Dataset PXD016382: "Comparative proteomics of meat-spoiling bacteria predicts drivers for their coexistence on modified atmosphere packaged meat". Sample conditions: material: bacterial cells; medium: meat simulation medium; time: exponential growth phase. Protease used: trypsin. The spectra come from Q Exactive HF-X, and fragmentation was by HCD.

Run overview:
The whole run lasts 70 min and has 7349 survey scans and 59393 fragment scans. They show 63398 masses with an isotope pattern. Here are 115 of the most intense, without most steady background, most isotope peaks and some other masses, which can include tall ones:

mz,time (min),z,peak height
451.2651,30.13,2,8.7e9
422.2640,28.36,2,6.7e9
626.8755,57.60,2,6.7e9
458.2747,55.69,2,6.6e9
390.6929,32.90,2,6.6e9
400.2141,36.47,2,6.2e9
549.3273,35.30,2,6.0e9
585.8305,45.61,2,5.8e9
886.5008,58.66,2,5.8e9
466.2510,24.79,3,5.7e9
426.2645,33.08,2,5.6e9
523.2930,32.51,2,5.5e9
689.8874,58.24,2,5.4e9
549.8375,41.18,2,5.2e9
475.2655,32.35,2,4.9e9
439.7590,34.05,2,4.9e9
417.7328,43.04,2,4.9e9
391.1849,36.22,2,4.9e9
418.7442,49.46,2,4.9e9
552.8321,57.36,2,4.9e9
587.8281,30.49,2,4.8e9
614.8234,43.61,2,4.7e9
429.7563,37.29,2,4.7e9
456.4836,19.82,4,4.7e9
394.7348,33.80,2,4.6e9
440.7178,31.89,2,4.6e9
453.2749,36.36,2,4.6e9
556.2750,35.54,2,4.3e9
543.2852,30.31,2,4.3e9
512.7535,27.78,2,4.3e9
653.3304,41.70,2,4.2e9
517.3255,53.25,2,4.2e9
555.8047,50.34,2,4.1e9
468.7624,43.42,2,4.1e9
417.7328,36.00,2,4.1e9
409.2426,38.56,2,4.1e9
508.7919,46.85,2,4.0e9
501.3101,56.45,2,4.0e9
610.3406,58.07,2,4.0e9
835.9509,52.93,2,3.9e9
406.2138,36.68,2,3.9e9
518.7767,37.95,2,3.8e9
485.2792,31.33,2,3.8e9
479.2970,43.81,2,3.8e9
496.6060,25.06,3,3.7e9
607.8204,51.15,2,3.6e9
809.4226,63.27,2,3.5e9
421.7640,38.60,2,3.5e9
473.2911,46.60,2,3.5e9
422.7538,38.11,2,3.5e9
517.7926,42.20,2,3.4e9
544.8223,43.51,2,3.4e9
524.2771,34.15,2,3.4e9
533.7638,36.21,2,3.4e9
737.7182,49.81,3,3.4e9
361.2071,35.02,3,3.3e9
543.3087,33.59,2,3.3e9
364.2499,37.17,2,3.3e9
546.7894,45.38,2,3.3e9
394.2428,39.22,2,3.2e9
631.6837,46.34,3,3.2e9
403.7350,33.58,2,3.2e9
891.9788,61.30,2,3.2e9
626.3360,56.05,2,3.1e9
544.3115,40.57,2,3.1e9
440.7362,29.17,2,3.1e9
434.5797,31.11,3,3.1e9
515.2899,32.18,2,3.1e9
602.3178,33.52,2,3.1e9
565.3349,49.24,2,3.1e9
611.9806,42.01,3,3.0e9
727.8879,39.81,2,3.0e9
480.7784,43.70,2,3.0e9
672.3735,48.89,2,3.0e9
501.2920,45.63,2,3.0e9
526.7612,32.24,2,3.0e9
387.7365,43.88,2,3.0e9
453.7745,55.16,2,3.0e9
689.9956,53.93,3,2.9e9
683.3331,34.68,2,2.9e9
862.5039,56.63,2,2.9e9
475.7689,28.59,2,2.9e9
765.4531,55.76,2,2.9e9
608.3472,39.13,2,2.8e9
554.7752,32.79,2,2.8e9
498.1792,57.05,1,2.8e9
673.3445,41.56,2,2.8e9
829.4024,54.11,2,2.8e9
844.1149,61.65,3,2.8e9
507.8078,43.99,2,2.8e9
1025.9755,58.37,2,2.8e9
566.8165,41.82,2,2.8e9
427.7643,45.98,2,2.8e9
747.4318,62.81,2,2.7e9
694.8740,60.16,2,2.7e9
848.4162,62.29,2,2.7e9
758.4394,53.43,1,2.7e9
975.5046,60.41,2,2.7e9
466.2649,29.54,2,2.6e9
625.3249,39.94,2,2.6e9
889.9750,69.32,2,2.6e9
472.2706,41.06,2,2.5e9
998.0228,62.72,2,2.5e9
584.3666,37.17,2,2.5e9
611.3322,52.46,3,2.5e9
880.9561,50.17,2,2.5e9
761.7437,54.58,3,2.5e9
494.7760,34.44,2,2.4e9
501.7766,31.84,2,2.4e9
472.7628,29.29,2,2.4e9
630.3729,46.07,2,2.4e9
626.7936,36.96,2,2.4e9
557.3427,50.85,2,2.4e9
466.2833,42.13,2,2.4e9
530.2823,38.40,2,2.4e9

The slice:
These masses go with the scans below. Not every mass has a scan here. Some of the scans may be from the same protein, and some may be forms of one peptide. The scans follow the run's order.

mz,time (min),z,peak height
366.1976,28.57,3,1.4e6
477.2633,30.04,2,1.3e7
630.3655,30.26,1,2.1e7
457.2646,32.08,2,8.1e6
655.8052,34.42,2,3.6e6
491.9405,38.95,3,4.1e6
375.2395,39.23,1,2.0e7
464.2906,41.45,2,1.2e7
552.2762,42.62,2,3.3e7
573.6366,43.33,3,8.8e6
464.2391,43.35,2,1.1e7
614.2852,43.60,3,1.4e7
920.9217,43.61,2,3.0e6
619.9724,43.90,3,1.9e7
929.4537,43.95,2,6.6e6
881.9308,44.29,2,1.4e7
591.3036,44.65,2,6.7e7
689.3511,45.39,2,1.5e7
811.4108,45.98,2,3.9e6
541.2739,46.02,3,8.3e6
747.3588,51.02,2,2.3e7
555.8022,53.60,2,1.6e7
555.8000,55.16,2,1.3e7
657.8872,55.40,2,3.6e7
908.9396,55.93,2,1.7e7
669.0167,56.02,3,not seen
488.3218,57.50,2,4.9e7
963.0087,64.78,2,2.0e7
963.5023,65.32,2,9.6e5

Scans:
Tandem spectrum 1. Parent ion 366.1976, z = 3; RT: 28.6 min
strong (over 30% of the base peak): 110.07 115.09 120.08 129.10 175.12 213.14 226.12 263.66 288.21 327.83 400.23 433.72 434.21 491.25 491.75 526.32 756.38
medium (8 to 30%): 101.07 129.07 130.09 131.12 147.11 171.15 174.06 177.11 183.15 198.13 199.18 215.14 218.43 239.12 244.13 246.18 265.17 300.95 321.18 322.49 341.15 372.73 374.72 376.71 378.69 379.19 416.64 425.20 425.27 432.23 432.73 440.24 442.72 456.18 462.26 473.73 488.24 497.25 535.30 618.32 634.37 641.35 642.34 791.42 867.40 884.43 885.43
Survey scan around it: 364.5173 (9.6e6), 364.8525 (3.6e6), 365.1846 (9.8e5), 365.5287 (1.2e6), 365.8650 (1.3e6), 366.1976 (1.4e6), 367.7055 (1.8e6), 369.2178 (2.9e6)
Best hit: IPEMIAFM(ox)K selected as M+1 (confidence 0.75) / IPEM(ox)IAFMK selected as M+1 (confidence 0.10)
These differ only in where the modification sits.
Fragment assignments (best match): 147.11 = y1, 756.38 = y6, 378.69 = y6^2, 885.43 = y7, 491.75 = y8^2, 129.10 = y1-18, 130.09 = y1-17, 867.40 = y7-18, 434.21 = y7-18^2, 183.15 = a2, 120.08 = immonium F, 379.19 = y6^2 13C

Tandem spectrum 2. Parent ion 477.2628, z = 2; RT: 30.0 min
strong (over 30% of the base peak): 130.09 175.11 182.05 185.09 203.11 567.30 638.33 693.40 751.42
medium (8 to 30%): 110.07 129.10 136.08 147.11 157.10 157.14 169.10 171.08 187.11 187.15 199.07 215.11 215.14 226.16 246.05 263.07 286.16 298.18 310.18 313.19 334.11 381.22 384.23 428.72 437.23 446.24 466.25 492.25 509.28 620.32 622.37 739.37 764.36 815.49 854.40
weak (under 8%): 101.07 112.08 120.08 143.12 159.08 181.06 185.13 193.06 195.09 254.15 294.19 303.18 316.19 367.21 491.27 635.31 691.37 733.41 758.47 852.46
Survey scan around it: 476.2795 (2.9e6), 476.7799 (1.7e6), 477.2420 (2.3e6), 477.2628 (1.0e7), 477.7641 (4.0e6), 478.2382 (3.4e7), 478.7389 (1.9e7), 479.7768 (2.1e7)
Best hit: TTLATYQR (confidence 0.99)
Fragment assignments: 303.18 = y2, 466.25 = y3, 567.30 = y4, 638.33 = y5, 751.42 = y6, 852.46 = y7, 203.11 = b2, 316.19 = b3, 286.16 = y2-17, 620.32 = y5-18, 733.41 = y6-18, 367.21 = y6-18^2, 185.09 = b2-18, 298.18 = b3-18, 175.11 = a2, 157.14 = LA-28 internal, 185.13 = LA internal, 187.15 = TL-28 internal, 215.14 = TL internal, 101.07 = immonium Q, 136.08 = immonium Y
Probably co-isolated: DM(ox)AIQAYK, charge 2, m/z 478.24; its peaks: 147.11 = y1, 263.07 = b2, 310.18 = y2, 334.11 = b3, 381.22 = y3, 509.28 = y4, 622.37 = y5, 693.40 = y6

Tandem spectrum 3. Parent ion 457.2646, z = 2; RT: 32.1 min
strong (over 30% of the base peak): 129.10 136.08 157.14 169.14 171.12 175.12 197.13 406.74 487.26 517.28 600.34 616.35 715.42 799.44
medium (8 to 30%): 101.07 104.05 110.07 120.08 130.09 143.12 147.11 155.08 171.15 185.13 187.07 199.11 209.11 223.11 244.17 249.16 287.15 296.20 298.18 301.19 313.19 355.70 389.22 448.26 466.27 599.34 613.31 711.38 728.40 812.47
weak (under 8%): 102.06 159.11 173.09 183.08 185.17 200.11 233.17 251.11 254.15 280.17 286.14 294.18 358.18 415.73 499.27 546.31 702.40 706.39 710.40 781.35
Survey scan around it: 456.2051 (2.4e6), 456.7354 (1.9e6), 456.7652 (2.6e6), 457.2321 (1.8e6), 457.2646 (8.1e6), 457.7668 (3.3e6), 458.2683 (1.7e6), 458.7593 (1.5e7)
Best hit: TPVVQVDR (confidence 0.99)
Fragment assignments: 175.12 = y1, 389.22 = y3, 517.28 = y4, 616.35 = y5, 715.42 = y6, 812.47 = y7, 406.74 = y7^2, 199.11 = b2, 298.18 = b3, 499.27 = y4-18, 280.17 = b3-18, 171.12 = a2, 448.26 = precursor-18^2, 296.20 = PVV internal, 101.07 = immonium Q
Probably co-isolated: LAQLGEGPK, charge 2, m/z 456.77; its peaks: 147.11 = y1, 185.13 = b2, 244.17 = y2, 301.19 = y3, 313.19 = b3, 487.26 = y5, 600.34 = y6, 728.40 = y7, 799.44 = y8

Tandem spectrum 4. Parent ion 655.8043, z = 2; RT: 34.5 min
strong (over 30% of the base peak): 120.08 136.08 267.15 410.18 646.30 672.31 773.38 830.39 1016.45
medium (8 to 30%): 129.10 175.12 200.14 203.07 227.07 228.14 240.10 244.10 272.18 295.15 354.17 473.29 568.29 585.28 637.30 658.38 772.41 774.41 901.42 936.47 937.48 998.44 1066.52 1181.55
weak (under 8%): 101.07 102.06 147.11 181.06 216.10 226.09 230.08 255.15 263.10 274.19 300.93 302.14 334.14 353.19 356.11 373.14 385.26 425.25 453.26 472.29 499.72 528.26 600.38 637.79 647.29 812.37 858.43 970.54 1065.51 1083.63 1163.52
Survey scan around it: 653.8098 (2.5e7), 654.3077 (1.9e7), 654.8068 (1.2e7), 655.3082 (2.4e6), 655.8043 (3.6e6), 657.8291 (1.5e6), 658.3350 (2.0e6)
Best hit: QDEYDGQ(deam)SLPR selected as M+2 (confidence 0.75) / QDEYDGQSLPR selected as M+3 (confidence 0.15)
Either deamidation, or the instrument picked a heavier isotope.
Fragment assignments (best match): 175.12 = y1, 272.18 = y2, 385.26 = y3, 472.29 = y4, 773.38 = y7, 244.10 = b2, 373.14 = b3, 255.15 = y2-17, 226.09 = b2-18, 227.07 = b2-17, 356.11 = b3-17, 101.07 = a1, 216.10 = a2, 102.06 = immonium E, 136.08 = immonium Y

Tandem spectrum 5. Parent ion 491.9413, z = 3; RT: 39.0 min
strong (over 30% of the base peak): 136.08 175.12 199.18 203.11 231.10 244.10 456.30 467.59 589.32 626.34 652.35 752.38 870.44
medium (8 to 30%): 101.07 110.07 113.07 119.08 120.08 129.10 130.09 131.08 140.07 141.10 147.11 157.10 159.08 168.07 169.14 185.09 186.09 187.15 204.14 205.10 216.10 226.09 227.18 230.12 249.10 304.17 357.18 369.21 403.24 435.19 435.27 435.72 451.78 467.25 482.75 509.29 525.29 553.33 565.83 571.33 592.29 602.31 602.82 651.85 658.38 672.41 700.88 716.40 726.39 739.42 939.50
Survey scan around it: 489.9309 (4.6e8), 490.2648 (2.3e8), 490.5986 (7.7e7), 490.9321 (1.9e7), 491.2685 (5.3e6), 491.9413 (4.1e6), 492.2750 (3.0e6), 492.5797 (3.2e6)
Best hit: GTGQLDLHVLHQR (confidence 0.90)
Fragment assignments: 175.12 = y1, 553.33 = y4, 451.78 = y7^2, 509.29 = y8^2, 565.83 = y9^2, 658.38 = y11^2, 159.08 = b2, 216.10 = b3, 131.08 = a2, 101.07 = immonium Q, 110.07 = immonium H

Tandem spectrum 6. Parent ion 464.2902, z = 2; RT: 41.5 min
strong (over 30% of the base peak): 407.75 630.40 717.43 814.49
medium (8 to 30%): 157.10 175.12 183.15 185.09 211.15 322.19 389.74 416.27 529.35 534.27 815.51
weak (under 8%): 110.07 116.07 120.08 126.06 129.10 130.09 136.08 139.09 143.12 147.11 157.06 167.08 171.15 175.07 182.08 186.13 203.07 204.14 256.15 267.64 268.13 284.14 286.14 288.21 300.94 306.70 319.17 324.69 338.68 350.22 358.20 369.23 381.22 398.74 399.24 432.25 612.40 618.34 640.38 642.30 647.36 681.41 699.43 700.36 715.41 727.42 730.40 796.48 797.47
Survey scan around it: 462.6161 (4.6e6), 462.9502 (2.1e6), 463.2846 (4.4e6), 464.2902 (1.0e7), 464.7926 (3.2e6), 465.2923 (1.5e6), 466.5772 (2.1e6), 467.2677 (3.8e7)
Best hit: IPSTIQLR (confidence 0.99)
Fragment assignments: 175.12 = y1, 288.21 = y2, 416.27 = y3, 529.35 = y4, 630.40 = y5, 717.43 = y6, 814.49 = y7, 407.75 = y7^2, 211.15 = b2, 640.38 = b6, 399.24 = y3-17, 612.40 = y5-18, 306.70 = y5-18^2, 699.43 = y6-18, 350.22 = y6-18^2, 796.48 = y7-18, 797.47 = y7-17, 398.74 = y7-18^2, 381.22 = b4-18, 183.15 = a2, 157.10 = PS-28 internal, 167.08 = PS-18 internal, 185.09 = PS internal, 268.13 = PST-18 internal, 286.14 = PST internal

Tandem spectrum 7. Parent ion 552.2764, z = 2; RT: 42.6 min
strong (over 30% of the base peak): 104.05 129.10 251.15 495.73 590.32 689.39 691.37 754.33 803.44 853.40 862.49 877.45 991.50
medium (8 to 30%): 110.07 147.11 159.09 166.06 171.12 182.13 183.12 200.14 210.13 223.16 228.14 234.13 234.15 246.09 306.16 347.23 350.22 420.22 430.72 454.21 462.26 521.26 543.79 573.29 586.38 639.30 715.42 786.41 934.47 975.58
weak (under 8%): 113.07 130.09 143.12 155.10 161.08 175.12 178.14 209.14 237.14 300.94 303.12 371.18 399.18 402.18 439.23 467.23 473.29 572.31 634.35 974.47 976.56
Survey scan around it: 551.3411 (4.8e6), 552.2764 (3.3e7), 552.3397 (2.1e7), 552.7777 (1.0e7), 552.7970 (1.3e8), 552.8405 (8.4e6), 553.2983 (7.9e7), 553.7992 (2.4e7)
Best hit: LHVDGFEMR (confidence 0.99)
Fragment assignments: 175.12 = y1, 306.16 = y2, 639.30 = y5, 754.33 = y6, 853.40 = y7, 495.73 = y8^2, 251.15 = b2, 350.22 = b3, 223.16 = a2, 104.05 = immonium M, 110.07 = immonium H
Probably co-isolated: IGMNVQDLSK, charge 2, m/z 552.80; its peaks: 147.11 = y1, 171.12 = b2, 234.15 = y2, 347.23 = y3, 462.26 = y4, 590.32 = y5, 689.39 = y6, 803.44 = y7, 934.47 = y8, 991.50 = y9

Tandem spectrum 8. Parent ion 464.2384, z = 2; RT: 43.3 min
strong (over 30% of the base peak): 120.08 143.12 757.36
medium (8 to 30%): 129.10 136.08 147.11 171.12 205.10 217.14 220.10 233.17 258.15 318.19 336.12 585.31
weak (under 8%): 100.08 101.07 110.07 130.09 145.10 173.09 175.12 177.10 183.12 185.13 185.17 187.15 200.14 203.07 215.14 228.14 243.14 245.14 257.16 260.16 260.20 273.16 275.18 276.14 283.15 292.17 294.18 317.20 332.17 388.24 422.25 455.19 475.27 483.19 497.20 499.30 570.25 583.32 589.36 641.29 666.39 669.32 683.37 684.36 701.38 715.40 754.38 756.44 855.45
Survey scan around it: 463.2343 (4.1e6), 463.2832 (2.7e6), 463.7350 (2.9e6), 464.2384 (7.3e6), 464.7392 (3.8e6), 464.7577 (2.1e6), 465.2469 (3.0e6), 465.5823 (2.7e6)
Best hit: GIGDYFQK (confidence 0.99)
Fragment assignments: 147.11 = y1, 275.18 = y2, 422.25 = y3, 585.31 = y4, 757.36 = y6, 171.12 = b2, 228.14 = b3, 129.10 = y1-18, 130.09 = y1-17, 257.16 = y2-18, 258.15 = y2-17, 143.12 = a2, 200.14 = a3, 276.14 = FQ internal, 336.12 = GDY internal, 483.19 = GDYF internal, 101.07 = immonium Q, 120.08 = immonium F, 136.08 = immonium Y

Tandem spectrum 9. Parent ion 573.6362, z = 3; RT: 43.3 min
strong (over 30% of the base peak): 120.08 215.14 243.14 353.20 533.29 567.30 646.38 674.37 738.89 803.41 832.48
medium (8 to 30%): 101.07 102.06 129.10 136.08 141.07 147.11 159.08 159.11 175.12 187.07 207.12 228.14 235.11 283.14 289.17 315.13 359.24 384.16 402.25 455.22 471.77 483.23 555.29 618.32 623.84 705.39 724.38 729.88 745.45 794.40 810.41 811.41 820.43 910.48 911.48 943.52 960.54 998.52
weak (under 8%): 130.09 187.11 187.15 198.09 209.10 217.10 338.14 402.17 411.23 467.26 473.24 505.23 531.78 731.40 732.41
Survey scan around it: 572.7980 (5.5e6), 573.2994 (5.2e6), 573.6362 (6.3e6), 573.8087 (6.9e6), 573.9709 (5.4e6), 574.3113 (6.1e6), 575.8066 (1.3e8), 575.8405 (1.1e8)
Best hit: IEETIAELDYRPNR (confidence 0.99)
Fragment assignments: 175.12 = y1, 289.17 = y2, 705.39 = y5, 353.20 = y5^2, 467.26 = y7^2, 531.78 = y8^2, 567.30 = y9^2, 623.84 = y10^2, 674.37 = y11^2, 738.89 = y12^2, 803.41 = y13^2, 243.14 = b2, 729.88 = y12-18^2, 794.40 = y13-18^2, 455.22 = b4-18, 215.14 = a2, 102.06 = immonium E, 136.08 = immonium Y
Probably co-isolated: GEQSVLMLNR, charge 2, m/z 573.81; its peaks: 187.07 = b2, 315.13 = b3, 402.17 = b4, 402.25 = y3, 533.29 = y4, 646.38 = y5, 745.45 = y6, 832.48 = y7, 960.54 = y8

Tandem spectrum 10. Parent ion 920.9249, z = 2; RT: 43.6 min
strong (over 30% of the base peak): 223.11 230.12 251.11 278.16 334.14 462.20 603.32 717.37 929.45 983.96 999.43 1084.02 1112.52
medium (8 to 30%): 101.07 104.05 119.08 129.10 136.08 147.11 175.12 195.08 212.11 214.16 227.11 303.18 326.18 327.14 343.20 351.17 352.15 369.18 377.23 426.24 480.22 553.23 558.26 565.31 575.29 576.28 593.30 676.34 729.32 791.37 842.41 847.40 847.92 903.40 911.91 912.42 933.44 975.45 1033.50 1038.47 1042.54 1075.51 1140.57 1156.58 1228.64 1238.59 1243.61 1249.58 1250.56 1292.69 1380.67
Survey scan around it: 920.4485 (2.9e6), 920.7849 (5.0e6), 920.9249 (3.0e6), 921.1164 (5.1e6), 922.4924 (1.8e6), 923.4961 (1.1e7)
Best hit: MQGGAFHIGSEMYEQR (confidence 0.90)
Fragment assignments: 175.12 = y1, 303.18 = y2, 999.43 = y8, 1112.52 = y9, 1249.58 = y10, 791.37 = y14^2, 729.32 = b7, 842.41 = b8, 558.26 = b11^2, 911.91 = precursor-18^2, 101.07 = immonium Q, 104.05 = immonium M, 136.08 = immonium Y

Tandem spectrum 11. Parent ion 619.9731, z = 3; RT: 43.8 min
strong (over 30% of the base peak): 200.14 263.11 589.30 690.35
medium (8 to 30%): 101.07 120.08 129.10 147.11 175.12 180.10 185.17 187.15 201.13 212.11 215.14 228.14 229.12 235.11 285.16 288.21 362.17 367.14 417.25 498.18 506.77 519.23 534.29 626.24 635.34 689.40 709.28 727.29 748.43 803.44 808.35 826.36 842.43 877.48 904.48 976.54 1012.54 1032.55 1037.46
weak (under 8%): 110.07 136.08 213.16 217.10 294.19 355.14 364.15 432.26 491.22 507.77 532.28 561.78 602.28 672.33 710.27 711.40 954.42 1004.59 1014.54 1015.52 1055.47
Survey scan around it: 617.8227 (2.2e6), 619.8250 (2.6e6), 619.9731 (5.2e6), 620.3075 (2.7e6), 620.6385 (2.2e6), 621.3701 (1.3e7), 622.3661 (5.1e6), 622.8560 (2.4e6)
Best hit: DNHMQTVQTITGDELR (confidence 0.99)
Fragment assignments: 175.12 = y1, 288.21 = y2, 417.25 = y3, 532.28 = y4, 589.30 = y5, 690.35 = y6, 803.44 = y7, 904.48 = y8, 1032.55 = y9, 367.14 = b3, 498.18 = b4, 626.24 = b5, 727.29 = b6, 364.15 = b6^2, 826.36 = b7, 954.42 = b8, 1055.47 = b9, 672.33 = y6-18, 1014.54 = y9-18, 1015.52 = y9-17, 507.77 = y9-18^2, 709.28 = b6-18, 355.14 = b6-18^2, 808.35 = b7-18, 1037.46 = b9-18, 519.23 = b9-18^2, 187.15 = TI-28 internal, 200.14 = VQ-28 internal, 201.13 = TV internal, 215.14 = TI internal, 228.14 = VQ internal, 101.07 = immonium Q, 110.07 = immonium H

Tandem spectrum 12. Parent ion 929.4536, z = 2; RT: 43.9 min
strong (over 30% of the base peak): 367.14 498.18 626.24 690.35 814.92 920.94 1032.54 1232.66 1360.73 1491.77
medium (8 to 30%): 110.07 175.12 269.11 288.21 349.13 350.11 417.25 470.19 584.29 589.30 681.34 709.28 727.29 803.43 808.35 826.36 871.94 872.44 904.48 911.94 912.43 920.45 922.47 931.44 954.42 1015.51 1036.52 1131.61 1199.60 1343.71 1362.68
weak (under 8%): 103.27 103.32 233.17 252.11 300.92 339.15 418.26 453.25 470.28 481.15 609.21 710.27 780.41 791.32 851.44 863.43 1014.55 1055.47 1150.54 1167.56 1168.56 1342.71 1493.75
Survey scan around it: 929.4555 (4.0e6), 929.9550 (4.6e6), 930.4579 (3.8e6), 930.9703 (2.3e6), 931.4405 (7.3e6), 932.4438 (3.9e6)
The same neutral mass as scan 11, in a different charge state and at about the same time. Shared peaks include that scan's y1, y2, y3, y5, y6, y7, y8 and y9.
Best hit: DNHMQTVQTITGDELR (confidence 0.99)
Fragment assignments: 175.12 = y1, 288.21 = y2, 417.25 = y3, 589.30 = y5, 690.35 = y6, 803.43 = y7, 904.48 = y8, 1032.54 = y9, 1131.61 = y10, 1232.66 = y11, 1360.73 = y12, 1491.77 = y13, 814.92 = y14^2, 871.94 = y15^2, 367.14 = b3, 498.18 = b4, 626.24 = b5, 727.29 = b6, 826.36 = b7, 954.42 = b8, 1055.47 = b9, 1168.56 = b10, 1015.51 = y9-17, 1342.71 = y12-18, 863.43 = y15-17^2, 349.13 = b3-18, 350.11 = b3-17, 481.15 = b4-17, 609.21 = b5-17, 709.28 = b6-18, 808.35 = b7-18, 1150.54 = b10-18, 339.15 = a3, 470.19 = a4, 920.45 = precursor-18^2, 920.94 = precursor-17^2, 252.11 = NH internal, 269.11 = HM internal, 110.07 = immonium H, 872.44 = y15^2 13C

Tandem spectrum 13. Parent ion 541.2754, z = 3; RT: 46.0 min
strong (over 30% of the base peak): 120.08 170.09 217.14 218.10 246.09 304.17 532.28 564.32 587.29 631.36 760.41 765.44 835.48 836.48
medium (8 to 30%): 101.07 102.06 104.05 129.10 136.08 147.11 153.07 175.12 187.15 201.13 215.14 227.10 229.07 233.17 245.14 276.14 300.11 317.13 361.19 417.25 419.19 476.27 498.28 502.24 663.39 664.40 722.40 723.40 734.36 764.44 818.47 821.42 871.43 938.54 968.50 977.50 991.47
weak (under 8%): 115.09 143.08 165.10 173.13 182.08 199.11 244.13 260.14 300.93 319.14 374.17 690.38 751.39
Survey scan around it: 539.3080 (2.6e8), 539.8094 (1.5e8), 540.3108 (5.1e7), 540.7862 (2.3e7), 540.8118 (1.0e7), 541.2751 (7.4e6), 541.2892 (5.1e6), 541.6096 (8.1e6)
Best hit: KMTPEFQEVLDER (confidence 0.99)
Fragment assignments: 175.12 = y1, 304.17 = y2, 419.19 = y3, 532.28 = y4, 260.14 = b2, 361.19 = b3, 587.29 = b5, 734.36 = b6, 991.47 = b8, 871.43 = y7-17, 374.17 = PEF internal, 502.24 = PEFQ internal, 101.07 = immonium Q, 102.06 = immonium E, 104.05 = immonium M, 120.08 = immonium F
Probably co-isolated: NMATVFGNVK, charge 2, m/z 540.79; its peaks: 147.11 = y1, 246.09 = b2, 317.13 = b3, 417.25 = y4, 564.32 = y5, 663.39 = y6, 764.44 = y7, 835.48 = y8

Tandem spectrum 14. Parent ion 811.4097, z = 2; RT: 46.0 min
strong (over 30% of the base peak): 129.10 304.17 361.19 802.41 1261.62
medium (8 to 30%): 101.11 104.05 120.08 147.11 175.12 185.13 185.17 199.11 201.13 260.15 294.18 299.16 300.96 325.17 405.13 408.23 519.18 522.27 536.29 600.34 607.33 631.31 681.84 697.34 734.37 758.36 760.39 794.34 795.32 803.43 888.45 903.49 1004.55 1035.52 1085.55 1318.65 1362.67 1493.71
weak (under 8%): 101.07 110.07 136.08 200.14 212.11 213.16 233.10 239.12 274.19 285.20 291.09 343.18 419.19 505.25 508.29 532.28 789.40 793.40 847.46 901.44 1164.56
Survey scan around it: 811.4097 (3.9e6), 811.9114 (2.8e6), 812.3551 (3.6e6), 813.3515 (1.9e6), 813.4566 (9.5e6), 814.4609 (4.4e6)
Same neutral mass as scan 13, at another charge and at about the same time. Recurring here: scan 13's b2, b3, b6, y1, y2, y3 and y4.
Best hit: KMTPEFQEVLDER (confidence 0.99)
Fragment assignments: 175.12 = y1, 304.17 = y2, 419.19 = y3, 532.28 = y4, 760.39 = y6, 888.45 = y7, 1035.52 = y8, 1164.56 = y9, 1261.62 = y10, 631.31 = y10^2, 1362.67 = y11, 681.84 = y11^2, 1493.71 = y12, 260.15 = b2, 361.19 = b3, 734.37 = b6, 1318.65 = b11, 343.18 = b3-18, 101.11 = a1, 802.41 = precursor-18^2, 185.17 = VL-28 internal, 199.11 = TP internal, 213.16 = VL internal, 233.10 = MT internal, 101.07 = immonium Q, 104.05 = immonium M, 120.08 = immonium F

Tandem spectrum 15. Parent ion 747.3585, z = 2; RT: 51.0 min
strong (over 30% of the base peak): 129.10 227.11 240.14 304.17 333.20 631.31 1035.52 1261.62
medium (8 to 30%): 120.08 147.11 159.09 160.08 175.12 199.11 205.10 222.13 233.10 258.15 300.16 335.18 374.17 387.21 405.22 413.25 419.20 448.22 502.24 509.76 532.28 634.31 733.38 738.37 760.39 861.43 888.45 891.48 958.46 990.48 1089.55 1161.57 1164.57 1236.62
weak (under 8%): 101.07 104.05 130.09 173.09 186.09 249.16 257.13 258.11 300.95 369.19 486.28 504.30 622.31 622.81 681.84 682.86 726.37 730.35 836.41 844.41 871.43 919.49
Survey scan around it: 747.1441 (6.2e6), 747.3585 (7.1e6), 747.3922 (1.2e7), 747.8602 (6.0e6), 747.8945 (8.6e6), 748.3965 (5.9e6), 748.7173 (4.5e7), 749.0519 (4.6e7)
Against scan 13, the neutral mass is about 128.10 Da lighter. The peaks in common include that scan's y1, y2, y3 and y4. Shifted by that mass: scan 13's b3 to 233.10 (b2 here).
Best hit: MTPEFQEVLDER (confidence 0.99)
Fragment assignments: 175.12 = y1, 304.17 = y2, 419.20 = y3, 532.28 = y4, 760.39 = y6, 888.45 = y7, 1035.52 = y8, 1164.57 = y9, 1261.62 = y10, 631.31 = y10^2, 681.84 = y11^2, 233.10 = b2, 871.43 = y7-17, 622.31 = y10-18^2, 622.81 = y10-17^2, 205.10 = a2, 374.17 = PEF internal, 502.24 = PEFQ internal, 730.35 = PEFQEV internal, 101.07 = immonium Q, 104.05 = immonium M, 120.08 = immonium F

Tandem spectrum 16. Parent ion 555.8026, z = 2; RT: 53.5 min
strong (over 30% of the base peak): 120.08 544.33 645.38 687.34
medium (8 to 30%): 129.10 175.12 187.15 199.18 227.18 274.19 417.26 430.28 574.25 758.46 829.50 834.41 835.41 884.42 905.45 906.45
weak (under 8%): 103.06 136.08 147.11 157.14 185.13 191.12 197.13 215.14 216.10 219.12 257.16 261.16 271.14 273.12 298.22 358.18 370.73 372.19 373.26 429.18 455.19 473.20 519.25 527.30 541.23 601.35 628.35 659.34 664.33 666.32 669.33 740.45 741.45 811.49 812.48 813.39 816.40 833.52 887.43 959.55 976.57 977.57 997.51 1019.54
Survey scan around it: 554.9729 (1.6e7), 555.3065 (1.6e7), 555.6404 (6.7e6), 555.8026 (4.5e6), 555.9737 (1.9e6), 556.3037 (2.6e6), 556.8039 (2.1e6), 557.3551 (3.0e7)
Best hit: LLAFFEENK (confidence 0.99)
Fragment assignments: 147.11 = y1, 261.16 = y2, 519.25 = y4, 666.32 = y5, 813.39 = y6, 884.42 = y7, 997.51 = y8, 227.18 = b2, 298.22 = b3, 129.10 = y1-18, 372.19 = y3-18, 199.18 = a2, 120.08 = immonium F
Probably co-isolated: KGGDDTLFALTNGVVR, charge 3, m/z 554.97; its peaks: 175.12 = y1, 274.19 = y2, 358.18 = b4, 373.26 = y3, 430.28 = y4, 473.20 = b5, 544.33 = y5, 574.25 = b6, 645.38 = y6, 687.34 = b7, 758.46 = y7, 829.50 = y8, 834.41 = b8, 905.45 = b9, 976.57 = y9

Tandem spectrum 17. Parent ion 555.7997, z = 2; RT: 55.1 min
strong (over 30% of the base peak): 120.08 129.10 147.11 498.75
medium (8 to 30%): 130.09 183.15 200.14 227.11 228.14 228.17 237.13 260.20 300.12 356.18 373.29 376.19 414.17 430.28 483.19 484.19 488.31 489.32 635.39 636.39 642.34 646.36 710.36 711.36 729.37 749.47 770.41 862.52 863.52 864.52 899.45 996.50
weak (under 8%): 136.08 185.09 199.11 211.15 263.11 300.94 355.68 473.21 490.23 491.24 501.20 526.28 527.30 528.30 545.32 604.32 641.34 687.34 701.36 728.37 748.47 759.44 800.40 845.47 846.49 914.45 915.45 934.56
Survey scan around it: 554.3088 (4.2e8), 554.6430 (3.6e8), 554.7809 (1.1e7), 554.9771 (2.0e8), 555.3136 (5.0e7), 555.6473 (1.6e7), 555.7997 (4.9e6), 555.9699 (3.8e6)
Best hit: IPEMITFMK selected as M+1 (confidence 0.99)
Fragment assignments: 147.11 = y1, 526.28 = y4, 770.41 = y6, 899.45 = y7, 996.50 = y8, 498.75 = y8^2, 211.15 = b2, 129.10 = y1-18, 130.09 = y1-17, 183.15 = a2, 120.08 = immonium F

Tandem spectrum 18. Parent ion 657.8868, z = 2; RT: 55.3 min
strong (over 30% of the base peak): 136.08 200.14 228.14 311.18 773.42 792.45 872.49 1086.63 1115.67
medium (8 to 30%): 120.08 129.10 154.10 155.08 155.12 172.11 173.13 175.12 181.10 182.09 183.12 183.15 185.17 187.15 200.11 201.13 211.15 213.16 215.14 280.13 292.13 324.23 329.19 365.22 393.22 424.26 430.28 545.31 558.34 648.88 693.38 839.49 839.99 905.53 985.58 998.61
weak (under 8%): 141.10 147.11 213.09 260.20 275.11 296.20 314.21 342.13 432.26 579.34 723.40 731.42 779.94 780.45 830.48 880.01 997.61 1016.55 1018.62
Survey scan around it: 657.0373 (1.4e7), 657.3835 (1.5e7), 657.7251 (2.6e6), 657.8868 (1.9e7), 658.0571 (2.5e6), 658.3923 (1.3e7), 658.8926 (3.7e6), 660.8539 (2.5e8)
Best hit: QAPLIVNFSGIR (confidence 0.99)
Fragment assignments: 175.12 = y1, 432.26 = y4, 579.34 = y5, 693.38 = y6, 792.45 = y7, 905.53 = y8, 1018.62 = y9, 1115.67 = y10, 558.34 = y10^2, 200.11 = b2, 182.09 = b2-18, 280.13 = b3-17, 393.22 = b4-17, 172.11 = a2, 648.88 = precursor-18^2, 292.13 = FSG internal, 324.23 = PLI internal, 120.08 = immonium F
Probably co-isolated: NITLVDIDGVVR, charge 2, m/z 657.38; its peaks: 228.14 = b2, 329.19 = b3, 430.28 = y4, 545.31 = y5, 773.42 = y7, 872.49 = y8, 985.58 = y9, 1086.63 = y10

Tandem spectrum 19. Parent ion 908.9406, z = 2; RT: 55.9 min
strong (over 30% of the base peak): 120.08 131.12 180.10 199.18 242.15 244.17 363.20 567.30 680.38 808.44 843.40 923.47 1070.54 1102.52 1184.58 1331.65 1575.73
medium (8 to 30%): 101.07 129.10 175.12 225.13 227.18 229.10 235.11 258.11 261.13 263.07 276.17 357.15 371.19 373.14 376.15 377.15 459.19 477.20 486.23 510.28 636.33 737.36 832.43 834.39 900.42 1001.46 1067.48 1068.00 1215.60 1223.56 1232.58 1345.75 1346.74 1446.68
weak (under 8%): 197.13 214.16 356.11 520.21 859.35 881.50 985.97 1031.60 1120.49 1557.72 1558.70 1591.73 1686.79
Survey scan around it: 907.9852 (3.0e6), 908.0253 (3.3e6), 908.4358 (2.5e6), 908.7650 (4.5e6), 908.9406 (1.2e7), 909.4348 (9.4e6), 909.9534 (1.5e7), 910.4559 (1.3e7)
Best hit: IQEDFNFDQIGFSTR (confidence 0.99)
Fragment assignments: 175.12 = y1, 276.17 = y2, 363.20 = y3, 510.28 = y4, 567.30 = y5, 680.38 = y6, 808.44 = y7, 923.47 = y8, 1070.54 = y9, 1184.58 = y10, 1331.65 = y11, 1446.68 = y12, 1575.73 = y13, 242.15 = b2, 371.19 = b3, 486.23 = b4, 1557.72 = y13-18, 1558.70 = y13-17, 843.40 = y14-18^2, 225.13 = b2-17, 1232.58 = b10-18, 214.16 = a2, 900.42 = precursor-17^2, 235.11 = FS internal, 258.11 = QE internal, 373.14 = QED internal, 377.15 = DFN internal, 520.21 = QEDF internal, 101.07 = immonium Q, 120.08 = immonium F

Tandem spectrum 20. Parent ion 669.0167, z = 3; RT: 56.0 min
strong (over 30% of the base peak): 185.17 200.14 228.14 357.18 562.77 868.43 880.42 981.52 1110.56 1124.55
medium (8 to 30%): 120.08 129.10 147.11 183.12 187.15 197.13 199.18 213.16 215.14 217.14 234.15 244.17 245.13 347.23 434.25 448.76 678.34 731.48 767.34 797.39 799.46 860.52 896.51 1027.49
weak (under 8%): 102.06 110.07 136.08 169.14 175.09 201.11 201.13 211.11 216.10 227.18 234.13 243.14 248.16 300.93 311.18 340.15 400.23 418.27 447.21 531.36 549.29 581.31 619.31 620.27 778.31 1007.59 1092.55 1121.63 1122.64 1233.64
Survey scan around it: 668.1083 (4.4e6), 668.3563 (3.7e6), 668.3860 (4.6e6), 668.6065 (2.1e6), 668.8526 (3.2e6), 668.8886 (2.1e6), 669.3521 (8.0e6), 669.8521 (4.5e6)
Best hit: FSEQQFIPMPPTGIHFK selected as M+1 (confidence 0.80)
Fragment assignments: 147.11 = y1, 799.46 = y7, 400.23 = y7^2, 896.51 = y8, 448.76 = y8^2, 620.27 = b5, 767.34 = b6, 129.10 = y1-18, 102.06 = immonium E, 110.07 = immonium H, 120.08 = immonium F

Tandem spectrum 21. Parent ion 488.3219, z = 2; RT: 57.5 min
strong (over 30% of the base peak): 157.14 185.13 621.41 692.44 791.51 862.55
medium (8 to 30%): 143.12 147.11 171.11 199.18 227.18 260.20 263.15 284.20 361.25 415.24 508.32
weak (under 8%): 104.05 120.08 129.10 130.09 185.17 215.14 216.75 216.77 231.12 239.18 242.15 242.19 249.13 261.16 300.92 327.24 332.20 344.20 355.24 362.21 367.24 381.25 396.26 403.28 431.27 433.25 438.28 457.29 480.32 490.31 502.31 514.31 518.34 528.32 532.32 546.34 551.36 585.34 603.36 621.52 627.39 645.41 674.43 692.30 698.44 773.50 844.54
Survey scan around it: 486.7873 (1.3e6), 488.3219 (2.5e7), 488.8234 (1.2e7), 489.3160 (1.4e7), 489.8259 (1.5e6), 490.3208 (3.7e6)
Best hit: IAVALFTLK (confidence 0.99)
Fragment assignments: 147.11 = y1, 260.20 = y2, 361.25 = y3, 508.32 = y4, 621.41 = y5, 692.44 = y6, 791.51 = y7, 396.26 = y7^2, 862.55 = y8, 185.13 = b2, 284.20 = b3, 355.24 = b4, 129.10 = y1-18, 130.09 = y1-17, 242.19 = y2-18, 490.31 = y4-18, 674.43 = y6-18, 773.50 = y7-18, 844.54 = y8-18, 698.44 = b7-18, 157.14 = a2, 327.24 = a4, 143.12 = AV-28 internal, 171.11 = AV internal, 215.14 = TL internal, 231.12 = FT-18 internal, 242.15 = AVA internal, 249.13 = FT internal, 261.16 = LF internal, 332.20 = ALF internal, 344.20 = LFT-18 internal, 362.21 = LFT internal, 431.27 = VALF internal, 433.25 = ALFT internal, 120.08 = immonium F

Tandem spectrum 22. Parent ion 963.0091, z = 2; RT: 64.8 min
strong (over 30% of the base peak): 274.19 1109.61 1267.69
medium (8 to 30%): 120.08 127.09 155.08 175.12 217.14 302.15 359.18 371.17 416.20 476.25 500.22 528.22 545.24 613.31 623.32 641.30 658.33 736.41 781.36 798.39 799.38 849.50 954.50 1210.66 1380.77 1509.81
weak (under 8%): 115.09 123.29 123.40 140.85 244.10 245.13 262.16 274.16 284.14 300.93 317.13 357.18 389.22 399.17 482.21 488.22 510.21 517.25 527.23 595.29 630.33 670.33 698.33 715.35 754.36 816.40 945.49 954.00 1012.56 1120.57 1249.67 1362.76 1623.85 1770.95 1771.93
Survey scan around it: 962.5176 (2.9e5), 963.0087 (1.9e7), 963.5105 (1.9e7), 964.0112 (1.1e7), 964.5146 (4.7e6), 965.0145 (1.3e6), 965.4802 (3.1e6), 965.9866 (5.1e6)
Best hit: GPFNELGTPYLLFSDVR (confidence 0.99)
Fragment assignments: 175.12 = y1, 274.19 = y2, 389.22 = y3, 476.25 = y4, 623.32 = y5, 736.41 = y6, 849.50 = y7, 1012.56 = y8, 1109.61 = y9, 1210.66 = y10, 1267.69 = y11, 1380.77 = y12, 1509.81 = y13, 1623.85 = y14, 155.08 = b2, 302.15 = b3, 416.20 = b4, 545.24 = b5, 658.33 = b6, 715.35 = b7, 816.40 = b8, 1249.67 = y11-18, 1362.76 = y12-18, 284.14 = b3-18, 399.17 = b4-17, 527.23 = b5-18, 528.22 = b5-17, 641.30 = b6-17, 698.33 = b7-17, 798.39 = b8-18, 799.38 = b8-17, 127.09 = a2, 274.16 = a3, 517.25 = a5, 630.33 = a6, 954.00 = precursor-18^2, 217.14 = PF-28 internal, 244.10 = NE internal, 245.13 = PF internal, 357.18 = NEL internal, 359.18 = PFN internal, 488.22 = PFNE internal, 120.08 = immonium F, 954.50 = precursor-18^2 13C

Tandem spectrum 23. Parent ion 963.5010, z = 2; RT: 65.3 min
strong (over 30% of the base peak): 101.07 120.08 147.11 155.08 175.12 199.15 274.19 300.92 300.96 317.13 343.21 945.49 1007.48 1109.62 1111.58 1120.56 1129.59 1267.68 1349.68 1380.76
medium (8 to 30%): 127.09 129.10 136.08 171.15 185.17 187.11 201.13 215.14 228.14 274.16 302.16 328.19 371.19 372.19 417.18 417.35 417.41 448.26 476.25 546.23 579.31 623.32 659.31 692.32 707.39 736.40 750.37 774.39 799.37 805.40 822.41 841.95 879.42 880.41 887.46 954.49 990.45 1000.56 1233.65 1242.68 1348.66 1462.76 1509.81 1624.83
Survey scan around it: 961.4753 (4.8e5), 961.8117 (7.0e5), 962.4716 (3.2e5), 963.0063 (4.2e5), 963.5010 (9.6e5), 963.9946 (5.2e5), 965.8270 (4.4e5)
Against scan 22, this peptide measures about 0.98 Da heavier. Shared peaks include scan 22's y2, y4, y5, y6, y9, y11, y12 and y13. Shifted by that mass: that scan's b4 to 417.18, b5 to 546.23, b6 to 659.31, y14 to 1624.83.
Best hit: GPFN(deam)ELGTPYLLFSDVR (confidence 0.99)
Fragment assignments: 175.12 = y1, 274.19 = y2, 476.25 = y4, 623.32 = y5, 736.40 = y6, 1109.62 = y9, 1267.68 = y11, 1380.76 = y12, 1509.81 = y13, 1624.83 = y14, 155.08 = b2, 302.16 = b3, 417.18 = b4, 546.23 = b5, 659.31 = b6, 372.19 = y3-17, 799.37 = b8-18, 127.09 = a2, 274.16 = a3, 954.49 = precursor-18^2, 120.08 = immonium F, 136.08 = immonium Y

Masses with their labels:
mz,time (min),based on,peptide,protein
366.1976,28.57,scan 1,IPEMIAFM(ox)K selected as M+1 (site uncertain),a variant or close relative of asp2
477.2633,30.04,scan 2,TTLATYQR,"Transcriptional regulator KdgR, KDG operon repressor (A0ABM9UZ64)"
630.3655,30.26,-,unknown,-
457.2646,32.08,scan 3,TPVVQVDR,"Transcriptional regulator KdgR, KDG operon repressor (A0ABM9UZ64)"
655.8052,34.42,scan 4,QDEYDGQ(deam)SLPR selected as M+2 (uncertain),asp2
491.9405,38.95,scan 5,GTGQLDLHVLHQR,asp2
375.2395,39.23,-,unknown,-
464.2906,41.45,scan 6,IPSTIQLR,"Transcriptional regulator KdgR, KDG operon repressor (A0ABM9UZ64)"
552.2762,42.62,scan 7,LHVDGFEMR,asp2
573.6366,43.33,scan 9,IEETIAELDYRPNR,"Transcriptional regulator KdgR, KDG operon repressor (A0ABM9UZ64)"
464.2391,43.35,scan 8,GIGDYFQK,"Transcriptional regulator KdgR, KDG operon repressor (A0ABM9UZ64)"
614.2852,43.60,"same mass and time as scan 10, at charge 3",MQGGAFHIGSEMYEQR,asp2
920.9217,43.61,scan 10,MQGGAFHIGSEMYEQR,asp2
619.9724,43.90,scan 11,DNHMQTVQTITGDELR,asp2
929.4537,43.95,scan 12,DNHMQTVQTITGDELR,asp2
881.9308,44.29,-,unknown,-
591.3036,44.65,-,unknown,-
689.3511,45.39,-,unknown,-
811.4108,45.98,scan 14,KMTPEFQEVLDER,asp2
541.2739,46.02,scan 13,KMTPEFQEVLDER,asp2
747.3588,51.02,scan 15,MTPEFQEVLDER,asp2
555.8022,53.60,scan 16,LLAFFEENK,asp2
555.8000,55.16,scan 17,IPEMITFMK selected as M+1,asp2
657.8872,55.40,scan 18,QAPLIVNFSGIR,asp2
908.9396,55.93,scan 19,IQEDFNFDQIGFSTR,asp2
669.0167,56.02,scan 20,FSEQQFIPMPPTGIHFK selected as M+1 (uncertain),"asp2, if the peptide is right"
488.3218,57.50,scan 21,IAVALFTLK,asp2
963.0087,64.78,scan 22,GPFNELGTPYLLFSDVR,asp2
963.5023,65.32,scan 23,GPFN(deam)ELGTPYLLFSDVR,asp2

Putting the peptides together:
- Scans 1, 4, 5, 7, 10, 11, 12, 13, 14, 15, 16, 17, 18, 19, 21, 22 and 23: 14 peptides of Accessory Sec system protein Asp2 (asp2, A0A9Q3SV09) or of its close relatives. Scan 20 may belong here too.
- Scans 2, 3, 6, 8 and 9: 5 peptides of Transcriptional regulator KdgR, KDG operon repressor (C122C_1990, A0ABM9UZ64). These scans cover residues 40-53, 84-91, 143-150, 230-237 and 318-325 of its 328 residues.